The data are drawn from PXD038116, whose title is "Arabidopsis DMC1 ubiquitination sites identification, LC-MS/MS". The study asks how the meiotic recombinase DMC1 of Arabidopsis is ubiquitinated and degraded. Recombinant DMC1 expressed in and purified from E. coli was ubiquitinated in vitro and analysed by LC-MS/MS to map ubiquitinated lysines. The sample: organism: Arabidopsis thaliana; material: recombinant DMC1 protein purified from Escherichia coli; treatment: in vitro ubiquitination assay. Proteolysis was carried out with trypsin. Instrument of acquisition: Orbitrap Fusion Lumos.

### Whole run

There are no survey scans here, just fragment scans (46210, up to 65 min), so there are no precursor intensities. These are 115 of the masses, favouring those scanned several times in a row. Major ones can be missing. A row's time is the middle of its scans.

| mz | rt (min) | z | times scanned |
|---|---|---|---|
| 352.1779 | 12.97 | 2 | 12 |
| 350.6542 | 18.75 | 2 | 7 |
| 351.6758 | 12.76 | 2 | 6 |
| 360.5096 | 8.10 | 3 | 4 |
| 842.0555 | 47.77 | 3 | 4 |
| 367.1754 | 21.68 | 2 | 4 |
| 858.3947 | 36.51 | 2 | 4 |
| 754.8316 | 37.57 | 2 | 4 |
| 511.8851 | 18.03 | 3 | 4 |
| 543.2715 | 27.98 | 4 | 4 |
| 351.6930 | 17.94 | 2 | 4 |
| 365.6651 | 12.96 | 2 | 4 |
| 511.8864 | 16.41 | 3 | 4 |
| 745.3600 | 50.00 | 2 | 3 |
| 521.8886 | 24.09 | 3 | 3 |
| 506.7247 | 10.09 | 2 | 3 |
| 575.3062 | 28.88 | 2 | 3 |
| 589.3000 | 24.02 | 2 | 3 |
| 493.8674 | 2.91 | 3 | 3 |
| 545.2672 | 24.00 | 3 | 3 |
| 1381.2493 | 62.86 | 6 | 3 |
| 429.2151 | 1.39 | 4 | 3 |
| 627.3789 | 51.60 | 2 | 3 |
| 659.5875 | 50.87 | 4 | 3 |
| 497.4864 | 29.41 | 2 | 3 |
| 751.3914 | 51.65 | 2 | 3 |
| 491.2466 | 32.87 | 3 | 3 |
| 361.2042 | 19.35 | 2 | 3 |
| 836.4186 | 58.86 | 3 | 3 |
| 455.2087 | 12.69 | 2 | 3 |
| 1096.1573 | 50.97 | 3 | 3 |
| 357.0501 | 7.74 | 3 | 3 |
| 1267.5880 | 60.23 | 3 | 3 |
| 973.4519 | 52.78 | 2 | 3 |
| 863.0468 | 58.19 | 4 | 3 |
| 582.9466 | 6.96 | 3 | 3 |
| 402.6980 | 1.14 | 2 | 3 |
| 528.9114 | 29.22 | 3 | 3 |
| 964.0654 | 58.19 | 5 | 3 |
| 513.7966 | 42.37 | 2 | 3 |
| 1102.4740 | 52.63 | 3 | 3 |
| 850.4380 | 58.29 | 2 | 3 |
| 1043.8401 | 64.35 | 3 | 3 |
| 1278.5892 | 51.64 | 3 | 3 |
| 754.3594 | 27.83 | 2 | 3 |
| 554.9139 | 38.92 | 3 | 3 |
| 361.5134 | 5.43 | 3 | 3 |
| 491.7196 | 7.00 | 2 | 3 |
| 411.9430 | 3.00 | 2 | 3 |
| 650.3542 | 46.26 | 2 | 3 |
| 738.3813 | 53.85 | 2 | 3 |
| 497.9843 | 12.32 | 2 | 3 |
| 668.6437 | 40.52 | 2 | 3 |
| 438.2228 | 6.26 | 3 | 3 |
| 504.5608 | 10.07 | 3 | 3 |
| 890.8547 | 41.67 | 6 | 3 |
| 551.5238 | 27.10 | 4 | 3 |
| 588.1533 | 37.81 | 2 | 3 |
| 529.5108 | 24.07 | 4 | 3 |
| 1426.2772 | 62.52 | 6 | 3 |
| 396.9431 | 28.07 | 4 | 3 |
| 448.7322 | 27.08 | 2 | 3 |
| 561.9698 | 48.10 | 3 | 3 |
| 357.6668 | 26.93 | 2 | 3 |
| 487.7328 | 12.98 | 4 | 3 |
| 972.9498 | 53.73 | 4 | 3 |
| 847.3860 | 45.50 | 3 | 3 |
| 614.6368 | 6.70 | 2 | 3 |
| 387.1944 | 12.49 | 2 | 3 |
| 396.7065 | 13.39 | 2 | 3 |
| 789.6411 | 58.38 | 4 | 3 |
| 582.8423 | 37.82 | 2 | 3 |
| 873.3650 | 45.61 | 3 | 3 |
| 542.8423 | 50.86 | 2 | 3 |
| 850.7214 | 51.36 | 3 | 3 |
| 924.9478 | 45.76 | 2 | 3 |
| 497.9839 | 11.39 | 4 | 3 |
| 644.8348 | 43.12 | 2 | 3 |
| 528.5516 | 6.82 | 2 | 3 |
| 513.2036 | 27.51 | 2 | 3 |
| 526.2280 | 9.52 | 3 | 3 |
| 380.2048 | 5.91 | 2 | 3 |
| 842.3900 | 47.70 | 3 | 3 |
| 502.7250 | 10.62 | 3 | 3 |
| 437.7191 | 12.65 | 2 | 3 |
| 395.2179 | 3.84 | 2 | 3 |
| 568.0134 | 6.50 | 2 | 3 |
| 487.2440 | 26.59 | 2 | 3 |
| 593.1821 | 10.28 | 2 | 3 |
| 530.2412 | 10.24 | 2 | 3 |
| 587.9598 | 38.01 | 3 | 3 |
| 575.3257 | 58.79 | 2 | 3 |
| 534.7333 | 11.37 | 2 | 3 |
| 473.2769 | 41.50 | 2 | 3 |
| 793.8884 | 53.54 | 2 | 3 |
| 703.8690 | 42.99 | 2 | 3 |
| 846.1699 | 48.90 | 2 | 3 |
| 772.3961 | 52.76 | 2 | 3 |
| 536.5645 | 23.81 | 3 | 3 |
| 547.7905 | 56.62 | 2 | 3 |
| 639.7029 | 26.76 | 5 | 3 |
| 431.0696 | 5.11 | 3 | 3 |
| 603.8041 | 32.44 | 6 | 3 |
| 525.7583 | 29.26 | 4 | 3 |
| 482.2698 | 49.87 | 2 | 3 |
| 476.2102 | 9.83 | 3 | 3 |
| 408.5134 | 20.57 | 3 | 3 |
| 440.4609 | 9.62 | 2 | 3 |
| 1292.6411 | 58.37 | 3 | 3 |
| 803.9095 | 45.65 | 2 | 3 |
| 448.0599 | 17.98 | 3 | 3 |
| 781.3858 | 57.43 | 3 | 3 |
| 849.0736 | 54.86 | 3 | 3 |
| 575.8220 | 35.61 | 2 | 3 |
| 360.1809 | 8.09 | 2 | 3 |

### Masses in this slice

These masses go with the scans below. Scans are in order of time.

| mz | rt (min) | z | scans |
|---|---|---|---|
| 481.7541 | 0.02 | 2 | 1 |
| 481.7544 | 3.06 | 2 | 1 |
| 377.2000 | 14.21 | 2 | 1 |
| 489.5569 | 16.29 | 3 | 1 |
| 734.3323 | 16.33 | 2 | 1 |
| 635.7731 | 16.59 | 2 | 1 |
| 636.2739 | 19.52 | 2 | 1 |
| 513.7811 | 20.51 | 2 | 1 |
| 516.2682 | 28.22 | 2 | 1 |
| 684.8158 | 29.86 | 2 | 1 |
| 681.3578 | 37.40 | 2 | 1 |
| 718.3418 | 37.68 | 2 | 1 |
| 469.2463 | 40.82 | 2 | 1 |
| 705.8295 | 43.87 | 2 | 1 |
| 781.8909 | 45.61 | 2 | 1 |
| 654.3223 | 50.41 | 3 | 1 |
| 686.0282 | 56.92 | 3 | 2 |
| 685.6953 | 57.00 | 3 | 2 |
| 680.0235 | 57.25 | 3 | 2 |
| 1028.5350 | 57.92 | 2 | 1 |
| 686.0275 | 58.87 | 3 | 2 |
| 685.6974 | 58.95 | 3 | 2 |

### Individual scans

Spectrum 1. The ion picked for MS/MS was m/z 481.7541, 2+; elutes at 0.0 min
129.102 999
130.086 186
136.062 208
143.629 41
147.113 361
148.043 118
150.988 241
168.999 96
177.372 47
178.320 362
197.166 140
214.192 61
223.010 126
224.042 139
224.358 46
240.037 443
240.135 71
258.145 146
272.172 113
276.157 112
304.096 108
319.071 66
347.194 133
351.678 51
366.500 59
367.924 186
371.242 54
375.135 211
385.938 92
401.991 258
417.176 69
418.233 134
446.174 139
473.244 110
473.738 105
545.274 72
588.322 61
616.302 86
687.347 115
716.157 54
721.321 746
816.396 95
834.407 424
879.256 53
Potential peptides:
* KIC(+71.04)EAAEK, probability 99%
Ion assignments: 129.102: y1-H2O, 130.086: y1-NH3, 147.113: y1, 214.192: a2, 258.145: y2-H2O, 276.157: y2, 347.194: y3, 375.135: internal C(+71.04)EA, 418.233: y4, 446.174: internal C(+71.04)EAA, 473.244: p-NH3^2+, 545.274: b4, 687.347: b6, 721.321: y6, 816.396: b7, 834.407: y7

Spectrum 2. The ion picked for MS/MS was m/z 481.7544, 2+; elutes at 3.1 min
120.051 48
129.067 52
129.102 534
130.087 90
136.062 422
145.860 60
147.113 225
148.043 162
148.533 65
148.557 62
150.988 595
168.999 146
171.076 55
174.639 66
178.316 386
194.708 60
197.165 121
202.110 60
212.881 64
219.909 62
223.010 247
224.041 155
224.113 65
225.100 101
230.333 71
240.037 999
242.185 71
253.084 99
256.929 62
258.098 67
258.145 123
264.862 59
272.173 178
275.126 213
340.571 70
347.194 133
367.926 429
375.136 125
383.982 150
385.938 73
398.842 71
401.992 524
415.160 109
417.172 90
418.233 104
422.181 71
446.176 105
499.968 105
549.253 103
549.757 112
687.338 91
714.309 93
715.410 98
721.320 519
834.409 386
The same precursor as scan 1, but 3 min later. Shared peaks include scan 1's b6, y1, y3, y4, y6 and y7.
Potential peptides:
* KIC(+71.04)EAAEK, probability 99%
Ion assignments: 129.102: y1-H2O, 130.087: y1-NH3, 147.113: y1, 242.185: b2, 258.145: y2-H2O, 347.194: y3, 418.233: y4, 687.338: b6, 721.320: y6, 834.409: y7

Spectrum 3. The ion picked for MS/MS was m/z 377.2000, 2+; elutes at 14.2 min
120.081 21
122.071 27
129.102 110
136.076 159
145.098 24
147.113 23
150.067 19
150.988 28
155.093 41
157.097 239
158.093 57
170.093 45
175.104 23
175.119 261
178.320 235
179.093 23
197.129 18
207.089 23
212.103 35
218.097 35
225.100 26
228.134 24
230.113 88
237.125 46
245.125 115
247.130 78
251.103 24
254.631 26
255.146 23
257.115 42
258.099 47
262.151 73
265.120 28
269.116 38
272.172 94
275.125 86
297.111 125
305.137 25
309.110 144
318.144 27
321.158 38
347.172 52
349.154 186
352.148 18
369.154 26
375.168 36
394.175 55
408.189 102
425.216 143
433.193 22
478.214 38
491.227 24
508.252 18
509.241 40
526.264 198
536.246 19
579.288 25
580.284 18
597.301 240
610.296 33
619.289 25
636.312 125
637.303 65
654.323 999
Potential peptides:
* VGATYSR, probability 99%
Ion assignments: 129.102: a2, 136.076: imm. Y, 157.097: b2, 158.093: y1-NH3, 175.119: y1, 212.103: internal GAT-H2O, 228.134: b3, 230.113: internal GAT, 237.125: internal TY-CO, 245.125: y2-NH3, 251.103: internal YS, 254.631: y4-H2O^2+, 262.151: y2, 265.120: internal TY, 408.189: y3-NH3, 425.216: y3, 508.252: y4-H2O, 509.241: y4-NH3, 526.264: y4, 597.301: y5, 636.312: y6-H2O, 637.303: y6-NH3, 654.323: y6

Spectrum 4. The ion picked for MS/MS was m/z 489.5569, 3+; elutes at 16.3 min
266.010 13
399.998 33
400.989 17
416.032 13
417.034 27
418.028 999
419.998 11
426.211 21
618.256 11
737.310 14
Potential peptides:
* LTQYSHGAGC(+71.04)GC(+71.04)K, probability 60%
Ion assignments: 618.256: y11-NH3^2+, 737.310: y7

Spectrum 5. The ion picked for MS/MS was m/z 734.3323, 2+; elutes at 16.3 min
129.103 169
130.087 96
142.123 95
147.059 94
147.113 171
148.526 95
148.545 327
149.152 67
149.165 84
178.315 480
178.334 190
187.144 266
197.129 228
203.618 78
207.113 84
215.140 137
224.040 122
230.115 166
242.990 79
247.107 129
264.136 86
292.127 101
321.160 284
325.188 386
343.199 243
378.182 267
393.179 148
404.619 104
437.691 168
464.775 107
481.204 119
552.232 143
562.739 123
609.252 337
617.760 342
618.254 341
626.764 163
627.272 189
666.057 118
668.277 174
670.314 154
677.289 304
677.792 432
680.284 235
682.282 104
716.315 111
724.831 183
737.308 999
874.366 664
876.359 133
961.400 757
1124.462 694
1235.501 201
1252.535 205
Potential peptides:
* LTQYSHGAGC(+71.04)GC(+71.04)K as its M+1 isotope, probability 99%
Ion assignments: 129.103: y1-H2O, 130.087: y1-NH3, 147.113: y1, 187.144: a2, 197.129: b2-H2O, 215.140: b2, 230.115: internal TQ, 321.160: y2, 325.188: b3-H2O, 343.199: b3, 378.182: y3, 393.179: internal TQY, 437.691: y8^2+, 481.204: y9^2+, 552.232: y4, 562.739: y10^2+, 609.252: y5, 617.760: y11-H2O^2+, 618.254: y11-NH3^2+, 626.764: y11^2+, 668.277: y12-H2O^2+, 677.289: y12^2+, 677.792: y12^2+ isotope, 680.284: y6, 724.831: p-H2O^2+, 737.308: y7, 874.366: y8, 961.400: y9, 1124.462: y10, 1235.501: y11-NH3, 1252.535: y11

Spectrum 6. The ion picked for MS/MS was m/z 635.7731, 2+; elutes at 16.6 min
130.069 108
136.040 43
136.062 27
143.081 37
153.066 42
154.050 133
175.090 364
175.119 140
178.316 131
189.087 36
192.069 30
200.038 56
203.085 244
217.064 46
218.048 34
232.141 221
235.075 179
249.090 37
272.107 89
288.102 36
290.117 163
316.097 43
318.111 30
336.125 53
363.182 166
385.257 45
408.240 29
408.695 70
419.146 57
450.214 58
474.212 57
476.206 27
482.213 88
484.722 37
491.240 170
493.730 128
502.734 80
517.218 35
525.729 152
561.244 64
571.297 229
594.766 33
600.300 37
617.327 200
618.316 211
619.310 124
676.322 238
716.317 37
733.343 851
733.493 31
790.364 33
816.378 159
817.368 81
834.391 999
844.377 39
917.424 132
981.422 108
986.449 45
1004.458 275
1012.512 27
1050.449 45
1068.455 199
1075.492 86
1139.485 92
Potential peptides:
* MASMSSGDESLR, probability 99%
Ion assignments: 175.090: a2, 175.119: y1, 203.085: b2, 272.107: b3-H2O, 290.117: b3, 482.213: y9-H2O^2+, 525.729: y10-H2O^2+, 561.244: y11-H2O^2+, 619.310: y5, 676.322: y6, 981.422: y9, 1050.449: y10-H2O, 1068.455: y10, 1139.485: y11

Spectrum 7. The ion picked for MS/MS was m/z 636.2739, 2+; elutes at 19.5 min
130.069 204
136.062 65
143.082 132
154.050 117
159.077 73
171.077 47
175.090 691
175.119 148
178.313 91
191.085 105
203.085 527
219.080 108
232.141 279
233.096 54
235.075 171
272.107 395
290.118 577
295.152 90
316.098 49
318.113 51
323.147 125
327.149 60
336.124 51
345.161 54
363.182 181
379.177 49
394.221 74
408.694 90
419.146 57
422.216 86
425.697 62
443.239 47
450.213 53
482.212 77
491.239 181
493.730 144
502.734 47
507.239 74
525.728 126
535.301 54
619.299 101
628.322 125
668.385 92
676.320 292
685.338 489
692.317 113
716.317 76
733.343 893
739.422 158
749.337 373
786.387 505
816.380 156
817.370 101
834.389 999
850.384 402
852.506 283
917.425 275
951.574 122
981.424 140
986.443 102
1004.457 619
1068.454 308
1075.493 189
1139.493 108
Potential peptides:
* MASMSSGDESLR as its M+1 isotope, probability 90%
Ion assignments: 175.090: a2, 175.119: y1, 203.085: b2, 272.107: b3-H2O, 290.118: b3, 425.697: y8^2+, 482.212: y9-H2O^2+, 525.728: y10-H2O^2+, 619.299: y5, 676.320: y6, 850.384: y8, 981.424: y9, 1068.454: y10, 1139.493: y11

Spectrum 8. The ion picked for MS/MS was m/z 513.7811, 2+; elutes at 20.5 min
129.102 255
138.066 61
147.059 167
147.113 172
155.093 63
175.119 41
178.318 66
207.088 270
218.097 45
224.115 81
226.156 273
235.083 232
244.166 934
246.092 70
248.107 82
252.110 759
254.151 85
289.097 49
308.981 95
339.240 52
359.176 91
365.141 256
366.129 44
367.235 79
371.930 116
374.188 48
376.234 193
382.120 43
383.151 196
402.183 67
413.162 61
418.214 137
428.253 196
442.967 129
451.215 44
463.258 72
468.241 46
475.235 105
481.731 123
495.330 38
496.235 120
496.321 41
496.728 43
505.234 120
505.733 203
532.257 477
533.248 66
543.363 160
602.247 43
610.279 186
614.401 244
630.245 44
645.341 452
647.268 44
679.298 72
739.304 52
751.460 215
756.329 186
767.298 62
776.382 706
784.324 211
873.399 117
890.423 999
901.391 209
Potential peptides:
* TC(+71.04)HAAIIAR, probability 90%
Ion assignments: 175.119: y1, 248.107: a2, 376.234: y7^2+, 413.162: b3, 463.258: y8^2+, 543.363: y5, 614.401: y6, 751.460: y7
Likely co-fragmented peptide: HNMLGGC(+71.04)PK/2 at m/z 514.25, with 147.113: y1, 244.166: y2, 252.110: b2, 383.151: b3, 418.214: y3, 475.235: y4, 496.235: b4, 532.257: y5, 610.279: b6, 645.341: y6, 776.382: y7, 784.324: b7, 890.423: y8

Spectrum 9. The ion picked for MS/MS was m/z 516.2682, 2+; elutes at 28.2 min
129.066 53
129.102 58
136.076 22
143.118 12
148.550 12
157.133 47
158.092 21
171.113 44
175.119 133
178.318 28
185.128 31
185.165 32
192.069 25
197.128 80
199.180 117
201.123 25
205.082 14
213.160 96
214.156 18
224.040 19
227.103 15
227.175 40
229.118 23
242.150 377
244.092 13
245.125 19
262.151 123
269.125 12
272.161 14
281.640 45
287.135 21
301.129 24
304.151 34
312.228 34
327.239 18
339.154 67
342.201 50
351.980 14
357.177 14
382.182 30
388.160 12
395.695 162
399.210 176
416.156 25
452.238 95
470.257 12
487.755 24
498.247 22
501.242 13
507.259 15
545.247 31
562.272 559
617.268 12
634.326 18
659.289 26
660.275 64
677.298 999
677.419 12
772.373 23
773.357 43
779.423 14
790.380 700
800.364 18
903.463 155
Potential peptides:
* GALLDYHSR, probability 99%
Ion assignments: 129.066: b2, 136.076: imm. Y, 157.133: internal AL-CO, 158.092: y1-NH3, 175.119: y1, 185.128: internal AL, 199.180: internal LL-CO, 201.123: internal LD-CO, 214.156: a3, 227.175: internal LL, 229.118: internal LD, 242.150: b3, 245.125: y2-NH3, 262.151: y2, 281.640: y4^2+, 301.129: internal YH, 339.154: y5^2+, 342.201: internal LLD, 382.182: y3-NH3, 388.160: internal YHS, 395.695: y6^2+, 399.210: y3, 416.156: internal DYH, 452.238: y7^2+, 470.257: b5, 487.755: y8^2+, 507.259: p-H2O^2+, 545.247: y4-NH3, 562.272: y4, 659.289: y5-H2O, 660.275: y5-NH3, 677.298: y5, 772.373: y6-H2O, 773.357: y6-NH3, 790.380: y6, 903.463: y7

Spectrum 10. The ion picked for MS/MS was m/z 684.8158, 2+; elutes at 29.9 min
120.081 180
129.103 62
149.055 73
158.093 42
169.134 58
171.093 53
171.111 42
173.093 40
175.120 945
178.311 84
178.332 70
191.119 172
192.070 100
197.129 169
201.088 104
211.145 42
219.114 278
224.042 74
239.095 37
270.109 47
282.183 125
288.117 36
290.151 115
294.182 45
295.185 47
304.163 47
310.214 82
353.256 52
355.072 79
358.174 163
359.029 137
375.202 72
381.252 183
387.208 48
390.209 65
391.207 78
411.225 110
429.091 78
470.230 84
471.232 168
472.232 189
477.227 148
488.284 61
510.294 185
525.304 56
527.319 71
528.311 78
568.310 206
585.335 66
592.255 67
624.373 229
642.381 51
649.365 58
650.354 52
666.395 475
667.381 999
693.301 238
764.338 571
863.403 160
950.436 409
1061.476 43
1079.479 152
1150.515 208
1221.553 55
Potential peptides:
* FAAESVATDC(+71.04)QR, probability 99%
Ion assignments: 120.081: imm. F, 158.093: y1-NH3, 173.093: internal AT, 175.120: y1, 191.119: a2, 201.088: internal AE, 219.114: b2, 290.151: b3, 477.227: y3, 592.255: y4, 693.301: y5, 764.338: y6, 863.403: y7, 950.436: y8, 1061.476: y9-H2O, 1079.479: y9, 1150.515: y10, 1221.553: y11

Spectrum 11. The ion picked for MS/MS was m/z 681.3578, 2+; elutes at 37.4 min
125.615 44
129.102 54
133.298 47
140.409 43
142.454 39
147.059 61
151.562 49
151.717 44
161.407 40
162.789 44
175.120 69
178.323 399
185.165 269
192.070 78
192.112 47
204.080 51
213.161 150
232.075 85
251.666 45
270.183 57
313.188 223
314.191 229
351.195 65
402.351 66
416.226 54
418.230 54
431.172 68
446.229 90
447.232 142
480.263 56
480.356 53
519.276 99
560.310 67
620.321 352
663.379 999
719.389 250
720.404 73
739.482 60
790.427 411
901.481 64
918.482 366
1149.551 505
Potential peptides:
* VLGC(+71.04)QAVTC(+71.04)VAR, probability 99%
Ion assignments: 175.120: y1, 185.165: a2, 204.080: internal GC(+71.04)-CO, 213.161: b2, 232.075: internal GC(+71.04), 270.183: b3, 351.195: y6-H2O^2+, 431.172: internal GC(+71.04)QA, 519.276: y4, 620.321: y5, 719.389: y6, 790.427: y7, 918.482: y8, 1149.551: y10

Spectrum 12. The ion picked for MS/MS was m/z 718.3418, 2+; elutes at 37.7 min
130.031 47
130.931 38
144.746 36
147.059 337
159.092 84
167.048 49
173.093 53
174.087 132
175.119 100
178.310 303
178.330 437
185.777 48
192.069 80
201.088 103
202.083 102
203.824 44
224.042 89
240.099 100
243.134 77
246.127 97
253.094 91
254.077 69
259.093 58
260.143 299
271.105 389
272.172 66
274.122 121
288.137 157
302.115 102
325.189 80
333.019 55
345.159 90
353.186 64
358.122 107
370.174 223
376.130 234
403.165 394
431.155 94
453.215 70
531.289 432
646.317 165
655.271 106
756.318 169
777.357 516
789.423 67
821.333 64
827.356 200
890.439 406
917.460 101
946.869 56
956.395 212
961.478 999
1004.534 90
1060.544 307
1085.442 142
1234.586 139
Potential peptides:
* NSC(+71.04)VAIMDGTTPR, probability 99%
Ion assignments: 174.087: a2, 175.119: y1, 202.083: b2, 272.172: y2, 345.159: internal C(+71.04)VA, 358.122: b3-H2O, 376.130: b3, 531.289: y5, 646.317: y6, 777.357: y7, 890.439: y8, 961.478: y9, 1060.544: y10, 1234.586: y11

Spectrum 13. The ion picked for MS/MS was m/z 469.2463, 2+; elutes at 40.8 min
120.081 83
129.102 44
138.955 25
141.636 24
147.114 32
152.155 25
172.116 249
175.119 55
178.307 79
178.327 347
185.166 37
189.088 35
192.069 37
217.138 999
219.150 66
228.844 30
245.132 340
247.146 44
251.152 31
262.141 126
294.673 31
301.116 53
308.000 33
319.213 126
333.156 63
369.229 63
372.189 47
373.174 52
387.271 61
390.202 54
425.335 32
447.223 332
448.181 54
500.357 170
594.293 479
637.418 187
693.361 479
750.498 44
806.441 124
Potential peptides:
* MLVFGQDK, probability 99%
Ion assignments: 120.081: imm. F, 129.102: y1-H2O, 147.114: y1, 217.138: a2, 219.150: internal VF-CO, 245.132: b2, 247.146: internal VF, 262.141: y2, 301.116: internal GQD, 333.156: internal FGQ, 372.189: y3-H2O, 373.174: y3-NH3, 390.202: y3, 447.223: y4, 594.293: y5, 693.361: y6, 806.441: y7

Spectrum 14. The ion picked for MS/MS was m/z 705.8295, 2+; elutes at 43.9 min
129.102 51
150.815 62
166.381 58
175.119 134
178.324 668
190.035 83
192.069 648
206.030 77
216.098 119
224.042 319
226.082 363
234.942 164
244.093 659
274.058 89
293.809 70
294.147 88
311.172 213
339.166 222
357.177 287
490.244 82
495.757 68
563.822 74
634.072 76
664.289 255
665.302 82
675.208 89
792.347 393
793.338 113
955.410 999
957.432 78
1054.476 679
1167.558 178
Potential peptides:
* ENIVYQC(+71.04)WER, probability 99%
Ion assignments: 175.119: y1, 216.098: a2, 226.082: b2-H2O, 244.093: b2, 339.166: b3-H2O, 357.177: b3, 490.244: y3, 664.289: y4, 792.347: y5, 955.410: y6, 1054.476: y7, 1167.558: y8

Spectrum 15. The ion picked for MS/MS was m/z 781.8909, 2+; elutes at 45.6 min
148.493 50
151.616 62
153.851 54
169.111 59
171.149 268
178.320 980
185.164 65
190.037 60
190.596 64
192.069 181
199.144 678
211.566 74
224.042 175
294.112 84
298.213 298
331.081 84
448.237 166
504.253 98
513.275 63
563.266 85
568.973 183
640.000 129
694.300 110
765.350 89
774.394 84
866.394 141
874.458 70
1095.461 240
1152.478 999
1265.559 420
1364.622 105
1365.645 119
Potential peptides:
* VVVLGGGDTAMDC(+71.04)VR, probability 99%
Ion assignments: 171.149: a2, 199.144: b2, 298.213: b3, 448.237: y3, 563.266: y4, 694.300: y5, 765.350: y6, 866.394: y7, 1095.461: y10, 1152.478: y11, 1265.559: y12, 1364.622: y13

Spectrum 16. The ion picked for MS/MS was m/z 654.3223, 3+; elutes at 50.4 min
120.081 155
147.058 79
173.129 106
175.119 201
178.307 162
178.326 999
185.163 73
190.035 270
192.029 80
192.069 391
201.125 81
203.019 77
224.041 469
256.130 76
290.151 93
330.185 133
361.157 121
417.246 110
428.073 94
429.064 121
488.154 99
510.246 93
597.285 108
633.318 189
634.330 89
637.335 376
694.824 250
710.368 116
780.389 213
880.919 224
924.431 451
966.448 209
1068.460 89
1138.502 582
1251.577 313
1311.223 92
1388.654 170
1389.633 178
Potential peptides:
* ISC(+71.04)VVHIGDGEFTDIER, probability 99%
Ion assignments: 120.081: imm. F, 173.129: a2, 175.119: y1, 201.125: b2, 361.157: internal SC(+71.04)V, 417.246: y3, 510.246: internal C(+71.04)VVH, 633.318: y5, 694.824: y12^2+, 710.368: b6, 780.389: y6, 880.919: y15^2+, 924.431: y16^2+, 966.448: y8, 1138.502: y10, 1251.577: y11, 1388.654: y12

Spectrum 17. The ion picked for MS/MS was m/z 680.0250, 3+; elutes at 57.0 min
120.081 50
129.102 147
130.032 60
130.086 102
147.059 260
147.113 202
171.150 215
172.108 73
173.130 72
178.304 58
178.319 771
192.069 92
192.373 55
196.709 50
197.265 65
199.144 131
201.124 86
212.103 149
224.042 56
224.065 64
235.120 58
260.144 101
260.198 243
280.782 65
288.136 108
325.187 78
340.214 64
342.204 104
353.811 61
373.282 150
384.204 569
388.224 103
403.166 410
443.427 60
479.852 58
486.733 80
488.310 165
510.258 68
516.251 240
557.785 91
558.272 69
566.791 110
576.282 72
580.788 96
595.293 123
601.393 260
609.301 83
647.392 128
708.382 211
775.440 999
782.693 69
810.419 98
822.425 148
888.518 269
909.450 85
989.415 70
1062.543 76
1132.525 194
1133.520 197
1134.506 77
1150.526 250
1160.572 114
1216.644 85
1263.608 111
Potential peptides:
* VFHPNINSN(-17.03)GSIC(+71.04)LDILK, probability 40%
Ion assignments: 120.081: imm. F, 129.102: y1-H2O, 130.086: y1-NH3, 147.113: y1, 173.130: internal SI-CO, 201.124: internal SI, 212.103: internal PN, 235.120: internal HP, 260.144: internal IC(+71.04)-CO, 260.198: y2, 288.136: internal IC(+71.04), 325.187: internal PNI, 342.204: internal LDI, 373.282: y3, 384.204: b3, 388.224: y6^2+, 403.166: internal C(+71.04)LD, 488.310: y4, 516.251: internal IC(+71.04)LD, 595.293: b5, 601.393: y5, 708.382: b6, 775.440: y6, 822.425: b7, 888.518: y7, 909.450: b8, 1132.525: b11-H2O, 1133.520: b11-H2O isotope, 1150.526: b11, 1263.608: b12

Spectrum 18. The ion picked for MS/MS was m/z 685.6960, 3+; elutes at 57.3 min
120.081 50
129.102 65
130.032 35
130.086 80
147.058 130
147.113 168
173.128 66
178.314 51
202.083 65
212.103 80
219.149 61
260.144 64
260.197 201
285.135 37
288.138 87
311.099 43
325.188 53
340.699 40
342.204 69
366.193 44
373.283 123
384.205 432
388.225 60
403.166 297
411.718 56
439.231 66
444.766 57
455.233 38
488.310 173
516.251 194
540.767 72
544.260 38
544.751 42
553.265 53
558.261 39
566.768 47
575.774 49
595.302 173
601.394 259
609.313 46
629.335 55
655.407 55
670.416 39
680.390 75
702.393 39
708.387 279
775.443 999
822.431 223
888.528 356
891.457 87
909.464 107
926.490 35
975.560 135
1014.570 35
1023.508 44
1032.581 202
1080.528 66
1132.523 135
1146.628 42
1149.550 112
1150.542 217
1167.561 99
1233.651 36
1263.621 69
Potential peptides:
* VFHPNINSNGSIC(+71.04)LDILK, probability 99%
Ion assignments: 120.081: imm. F, 129.102: y1-H2O, 130.086: y1-NH3, 147.113: y1, 202.083: internal NS, 212.103: internal PN, 219.149: a2, 260.144: internal IC(+71.04)-CO, 260.197: y2, 285.135: internal FH, 288.138: internal IC(+71.04), 325.188: internal PNI, 342.204: internal LDI, 366.193: b3-H2O, 373.283: y3, 384.205: b3, 388.225: y6^2+, 403.166: internal C(+71.04)LD, 411.718: b7^2+, 439.231: internal PNIN, 444.766: y7^2+, 455.233: b8^2+, 488.310: y4, 516.251: internal IC(+71.04)LD, 540.767: b10^2+, 575.774: b11-NH3^2+, 595.302: b5, 601.394: y5, 680.390: a6, 708.387: b6, 775.443: y6, 822.431: b7, 888.528: y7, 891.457: b8-H2O, 909.464: b8, 975.560: y8, 1014.570: y9-H2O, 1023.508: b9, 1032.581: y9, 1080.528: b10, 1146.628: y10, 1149.550: b11-H2O, 1150.542: b11-NH3, 1167.561: b11, 1233.651: y11, 1263.621: b12-NH3

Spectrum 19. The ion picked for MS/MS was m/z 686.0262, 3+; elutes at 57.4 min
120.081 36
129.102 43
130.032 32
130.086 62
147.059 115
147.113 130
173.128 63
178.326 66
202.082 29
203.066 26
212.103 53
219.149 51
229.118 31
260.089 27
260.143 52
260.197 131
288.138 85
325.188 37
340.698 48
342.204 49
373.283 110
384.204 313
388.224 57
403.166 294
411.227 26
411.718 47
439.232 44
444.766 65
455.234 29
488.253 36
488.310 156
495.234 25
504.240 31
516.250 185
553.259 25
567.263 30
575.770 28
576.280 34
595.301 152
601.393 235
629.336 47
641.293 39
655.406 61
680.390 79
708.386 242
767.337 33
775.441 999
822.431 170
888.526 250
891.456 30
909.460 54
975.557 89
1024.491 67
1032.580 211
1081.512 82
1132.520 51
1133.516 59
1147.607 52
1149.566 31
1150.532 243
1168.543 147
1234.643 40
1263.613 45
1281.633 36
Compared with scan 18, this peptide measures about 0.99 Da heavier. Shared peaks include scan 18's y4, y5, y6, y6^2+, y7, y7^2+, y8 and y9. Shifted by that mass: that scan's b9 to 1024.491, b10 to 1081.512, b11 to 1168.543, y10 to 1147.607, y11 to 1234.643.
Potential peptides:
* VFHPNINSN(+0.98)GSIC(+71.04)LDILK, probability 99%
Ion assignments: 120.081: imm. F, 129.102: y1-H2O, 130.086: y1-NH3, 147.113: y1, 202.082: internal NS, 203.066: internal SN(+0.98), 212.103: internal PN, 219.149: a2, 229.118: internal LD, 260.089: internal SN(+0.98)G, 260.143: internal IC(+71.04)-CO, 260.197: y2, 288.138: internal IC(+71.04), 325.188: internal PNI, 342.204: internal LDI, 373.283: y3, 384.204: b3, 388.224: y6^2+, 403.166: internal C(+71.04)LD, 411.718: b7^2+, 439.232: internal PNIN, 444.766: y7^2+, 455.234: b8^2+, 488.253: internal SIC(+71.04)L, 488.310: y4, 504.240: b9-NH3^2+, 516.250: internal IC(+71.04)LD, 575.770: b11-H2O^2+, 595.301: b5, 601.393: y5, 641.293: internal PNINSN(+0.98), 680.390: a6, 708.386: b6, 775.441: y6, 822.431: b7, 888.526: y7, 891.456: b8-H2O, 909.460: b8, 975.557: y8, 1024.491: b9, 1032.580: y9, 1081.512: b10, 1147.607: y10, 1150.532: b11-H2O, 1168.543: b11, 1234.643: y11, 1263.613: b12-H2O, 1281.633: b12

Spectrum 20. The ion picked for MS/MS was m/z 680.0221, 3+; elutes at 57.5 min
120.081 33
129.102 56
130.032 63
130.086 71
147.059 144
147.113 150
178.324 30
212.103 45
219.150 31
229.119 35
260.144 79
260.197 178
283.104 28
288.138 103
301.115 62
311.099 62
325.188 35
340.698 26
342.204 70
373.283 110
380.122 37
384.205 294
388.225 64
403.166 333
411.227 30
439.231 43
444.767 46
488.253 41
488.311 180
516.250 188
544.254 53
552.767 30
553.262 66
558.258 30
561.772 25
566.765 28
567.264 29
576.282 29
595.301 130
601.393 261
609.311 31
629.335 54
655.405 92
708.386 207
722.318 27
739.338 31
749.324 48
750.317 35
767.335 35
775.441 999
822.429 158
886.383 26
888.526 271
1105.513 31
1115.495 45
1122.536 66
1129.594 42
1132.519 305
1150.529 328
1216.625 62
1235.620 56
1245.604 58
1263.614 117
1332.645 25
Relative to scan 18, this peptide measures about 17.02 Da lighter. The peaks in common include scan 18's y2, y3, y4, y5, y6, y6^2+, y7 and y7^2+. Moved by the same mass: scan 18's b11 to 1150.529, y10 to 1129.594, y11 to 1216.625.
Potential peptides:
* VFHPNINSN(-17.03)GSIC(+71.04)LDILK, probability 70%
Ion assignments: 120.081: imm. F, 129.102: y1-H2O, 130.086: y1-NH3, 147.113: y1, 212.103: internal PN, 219.150: a2, 229.119: internal LD, 260.144: internal IC(+71.04)-CO, 260.197: y2, 288.138: internal IC(+71.04), 325.188: internal PNI, 342.204: internal LDI, 373.283: y3, 384.205: b3, 388.225: y6^2+, 403.166: internal C(+71.04)LD, 439.231: internal PNIN, 444.767: y7^2+, 488.253: internal SIC(+71.04)L, 488.311: y4, 516.250: internal IC(+71.04)LD, 566.765: b11-H2O^2+, 567.264: b11-H2O^2+ isotope, 595.301: b5, 601.393: y5, 708.386: b6, 775.441: y6, 822.429: b7, 888.526: y7, 1122.536: a11, 1129.594: y10, 1132.519: b11-H2O, 1150.529: b11, 1216.625: y11, 1235.620: a12, 1245.604: b12-H2O, 1263.614: b12

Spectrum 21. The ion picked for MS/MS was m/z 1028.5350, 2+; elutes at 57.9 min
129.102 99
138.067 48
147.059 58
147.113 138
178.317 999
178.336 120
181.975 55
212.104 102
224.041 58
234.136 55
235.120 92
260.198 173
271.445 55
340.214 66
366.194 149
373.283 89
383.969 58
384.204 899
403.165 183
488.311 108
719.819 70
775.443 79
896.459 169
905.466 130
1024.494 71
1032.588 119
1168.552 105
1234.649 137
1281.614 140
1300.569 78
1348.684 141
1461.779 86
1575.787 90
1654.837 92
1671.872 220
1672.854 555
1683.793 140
Same neutral mass as scan 19, at another charge. Recurring here: scan 19's b12, y1, y2, y3, y4, y6, y9 and y11.
Potential peptides:
* VFHPNINSN(+0.98)GSIC(+71.04)LDILK, probability 95%
Ion assignments: 129.102: y1-H2O, 147.113: y1, 212.104: internal PN, 235.120: internal HP, 260.198: y2, 366.194: b3-H2O, 373.283: y3, 384.204: b3, 403.165: internal C(+71.04)LD, 488.311: y4, 719.819: b13-NH3^2+, 775.443: y6, 896.459: y16-H2O^2+, 905.466: y16^2+, 1024.494: b9, 1032.588: y9, 1168.552: b11, 1234.649: y11, 1281.614: b12, 1348.684: y12, 1461.779: y13, 1575.787: y14, 1654.837: y15-H2O, 1672.854: y15, 1683.793: b15

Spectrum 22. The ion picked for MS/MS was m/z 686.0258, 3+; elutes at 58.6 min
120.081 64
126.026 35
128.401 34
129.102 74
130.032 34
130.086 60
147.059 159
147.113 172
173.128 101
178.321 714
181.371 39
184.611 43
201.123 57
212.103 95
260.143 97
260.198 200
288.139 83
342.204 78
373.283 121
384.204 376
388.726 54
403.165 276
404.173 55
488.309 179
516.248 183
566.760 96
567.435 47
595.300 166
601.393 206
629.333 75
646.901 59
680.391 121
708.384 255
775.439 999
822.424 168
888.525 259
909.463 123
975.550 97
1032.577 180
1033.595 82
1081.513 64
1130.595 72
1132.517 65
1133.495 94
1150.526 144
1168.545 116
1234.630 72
Same neutral mass as scan 21, at another charge. The peaks in common include scan 21's b11, y1, y2, y3, y4, y6, y9 and y11.
Potential peptides:
* VFHPNINSN(+0.98)GSIC(+71.04)LDILK, probability 98%
Ion assignments: 120.081: imm. F, 129.102: y1-H2O, 130.086: y1-NH3, 147.113: y1, 173.128: internal SI-CO, 201.123: internal SI, 212.103: internal PN, 260.143: internal IC(+71.04)-CO, 260.198: y2, 288.139: internal IC(+71.04), 342.204: internal LDI, 373.283: y3, 384.204: b3, 403.165: internal C(+71.04)LD, 488.309: y4, 516.248: internal IC(+71.04)LD, 595.300: b5, 601.393: y5, 680.391: a6, 708.384: b6, 775.439: y6, 822.424: b7, 888.525: y7, 909.463: b8, 975.550: y8, 1032.577: y9, 1081.513: b10, 1150.526: b11-H2O, 1168.545: b11, 1234.630: y11

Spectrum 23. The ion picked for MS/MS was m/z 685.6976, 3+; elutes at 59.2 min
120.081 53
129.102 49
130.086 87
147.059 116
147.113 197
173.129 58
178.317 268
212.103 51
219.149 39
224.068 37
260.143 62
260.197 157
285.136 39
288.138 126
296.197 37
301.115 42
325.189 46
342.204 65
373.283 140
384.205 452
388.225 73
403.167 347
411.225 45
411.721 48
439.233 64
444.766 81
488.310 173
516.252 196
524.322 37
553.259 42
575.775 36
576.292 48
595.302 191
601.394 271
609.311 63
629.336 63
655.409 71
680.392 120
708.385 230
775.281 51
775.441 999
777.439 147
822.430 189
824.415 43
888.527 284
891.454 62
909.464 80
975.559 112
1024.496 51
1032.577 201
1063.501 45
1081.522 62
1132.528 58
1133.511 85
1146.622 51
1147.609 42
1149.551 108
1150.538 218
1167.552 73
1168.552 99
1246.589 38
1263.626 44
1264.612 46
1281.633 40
Same precursor as scan 18, but 2 min later. Recurring here: scan 18's y5, y6, y6^2+, y7, y7^2+, y8, y9 and y10.
Potential peptides:
* VFHPNINSNGSIC(+71.04)LDILK, probability 99%
Ion assignments: 120.081: imm. F, 129.102: y1-H2O, 130.086: y1-NH3, 147.113: y1, 212.103: internal PN, 219.149: a2, 260.143: internal IC(+71.04)-CO, 260.197: y2, 285.136: internal FH, 288.138: internal IC(+71.04), 325.189: internal PNI, 342.204: internal LDI, 373.283: y3, 384.205: b3, 388.225: y6^2+, 403.167: internal C(+71.04)LD, 411.721: b7^2+, 439.233: internal PNIN, 444.766: y7^2+, 488.310: y4, 516.252: internal IC(+71.04)LD, 575.775: b11-NH3^2+, 595.302: b5, 601.394: y5, 680.392: a6, 708.385: b6, 775.441: y6, 822.430: b7, 888.527: y7, 891.454: b8-H2O, 909.464: b8, 975.559: y8, 1032.577: y9, 1063.501: b10-NH3, 1146.622: y10, 1149.551: b11-H2O, 1150.538: b11-NH3, 1167.552: b11, 1168.552: b11 isotope, 1263.626: b12-NH3

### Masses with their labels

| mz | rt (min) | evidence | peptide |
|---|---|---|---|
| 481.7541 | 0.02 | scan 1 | KIC(+71.04)EAAEK |
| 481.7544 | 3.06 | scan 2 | KIC(+71.04)EAAEK |
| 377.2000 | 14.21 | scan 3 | VGATYSR |
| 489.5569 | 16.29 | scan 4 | LTQYSHGAGC(+71.04)GC(+71.04)K (uncertain) |
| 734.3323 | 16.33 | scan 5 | LTQYSHGAGC(+71.04)GC(+71.04)K as its M+1 isotope |
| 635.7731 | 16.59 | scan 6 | MASMSSGDESLR |
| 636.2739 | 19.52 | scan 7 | MASMSSGDESLR as its M+1 isotope |
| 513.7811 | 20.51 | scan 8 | TC(+71.04)HAAIIAR |
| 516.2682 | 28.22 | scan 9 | GALLDYHSR |
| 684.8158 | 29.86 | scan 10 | FAAESVATDC(+71.04)QR |
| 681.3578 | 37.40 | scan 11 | VLGC(+71.04)QAVTC(+71.04)VAR |
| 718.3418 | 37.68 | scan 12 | NSC(+71.04)VAIMDGTTPR |
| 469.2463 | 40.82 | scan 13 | MLVFGQDK |
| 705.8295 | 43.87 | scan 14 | ENIVYQC(+71.04)WER |
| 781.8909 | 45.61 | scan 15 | VVVLGGGDTAMDC(+71.04)VR |
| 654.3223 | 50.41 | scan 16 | ISC(+71.04)VVHIGDGEFTDIER |
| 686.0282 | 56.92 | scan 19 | VFHPNINSN(+0.98)GSIC(+71.04)LDILK |
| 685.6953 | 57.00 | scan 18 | VFHPNINSNGSIC(+71.04)LDILK |
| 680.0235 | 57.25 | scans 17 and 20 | VFHPNINSN(-17.03)GSIC(+71.04)LDILK (uncertain) |
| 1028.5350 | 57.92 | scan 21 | VFHPNINSN(+0.98)GSIC(+71.04)LDILK |
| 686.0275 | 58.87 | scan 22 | VFHPNINSN(+0.98)GSIC(+71.04)LDILK |
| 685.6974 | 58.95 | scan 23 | VFHPNINSNGSIC(+71.04)LDILK |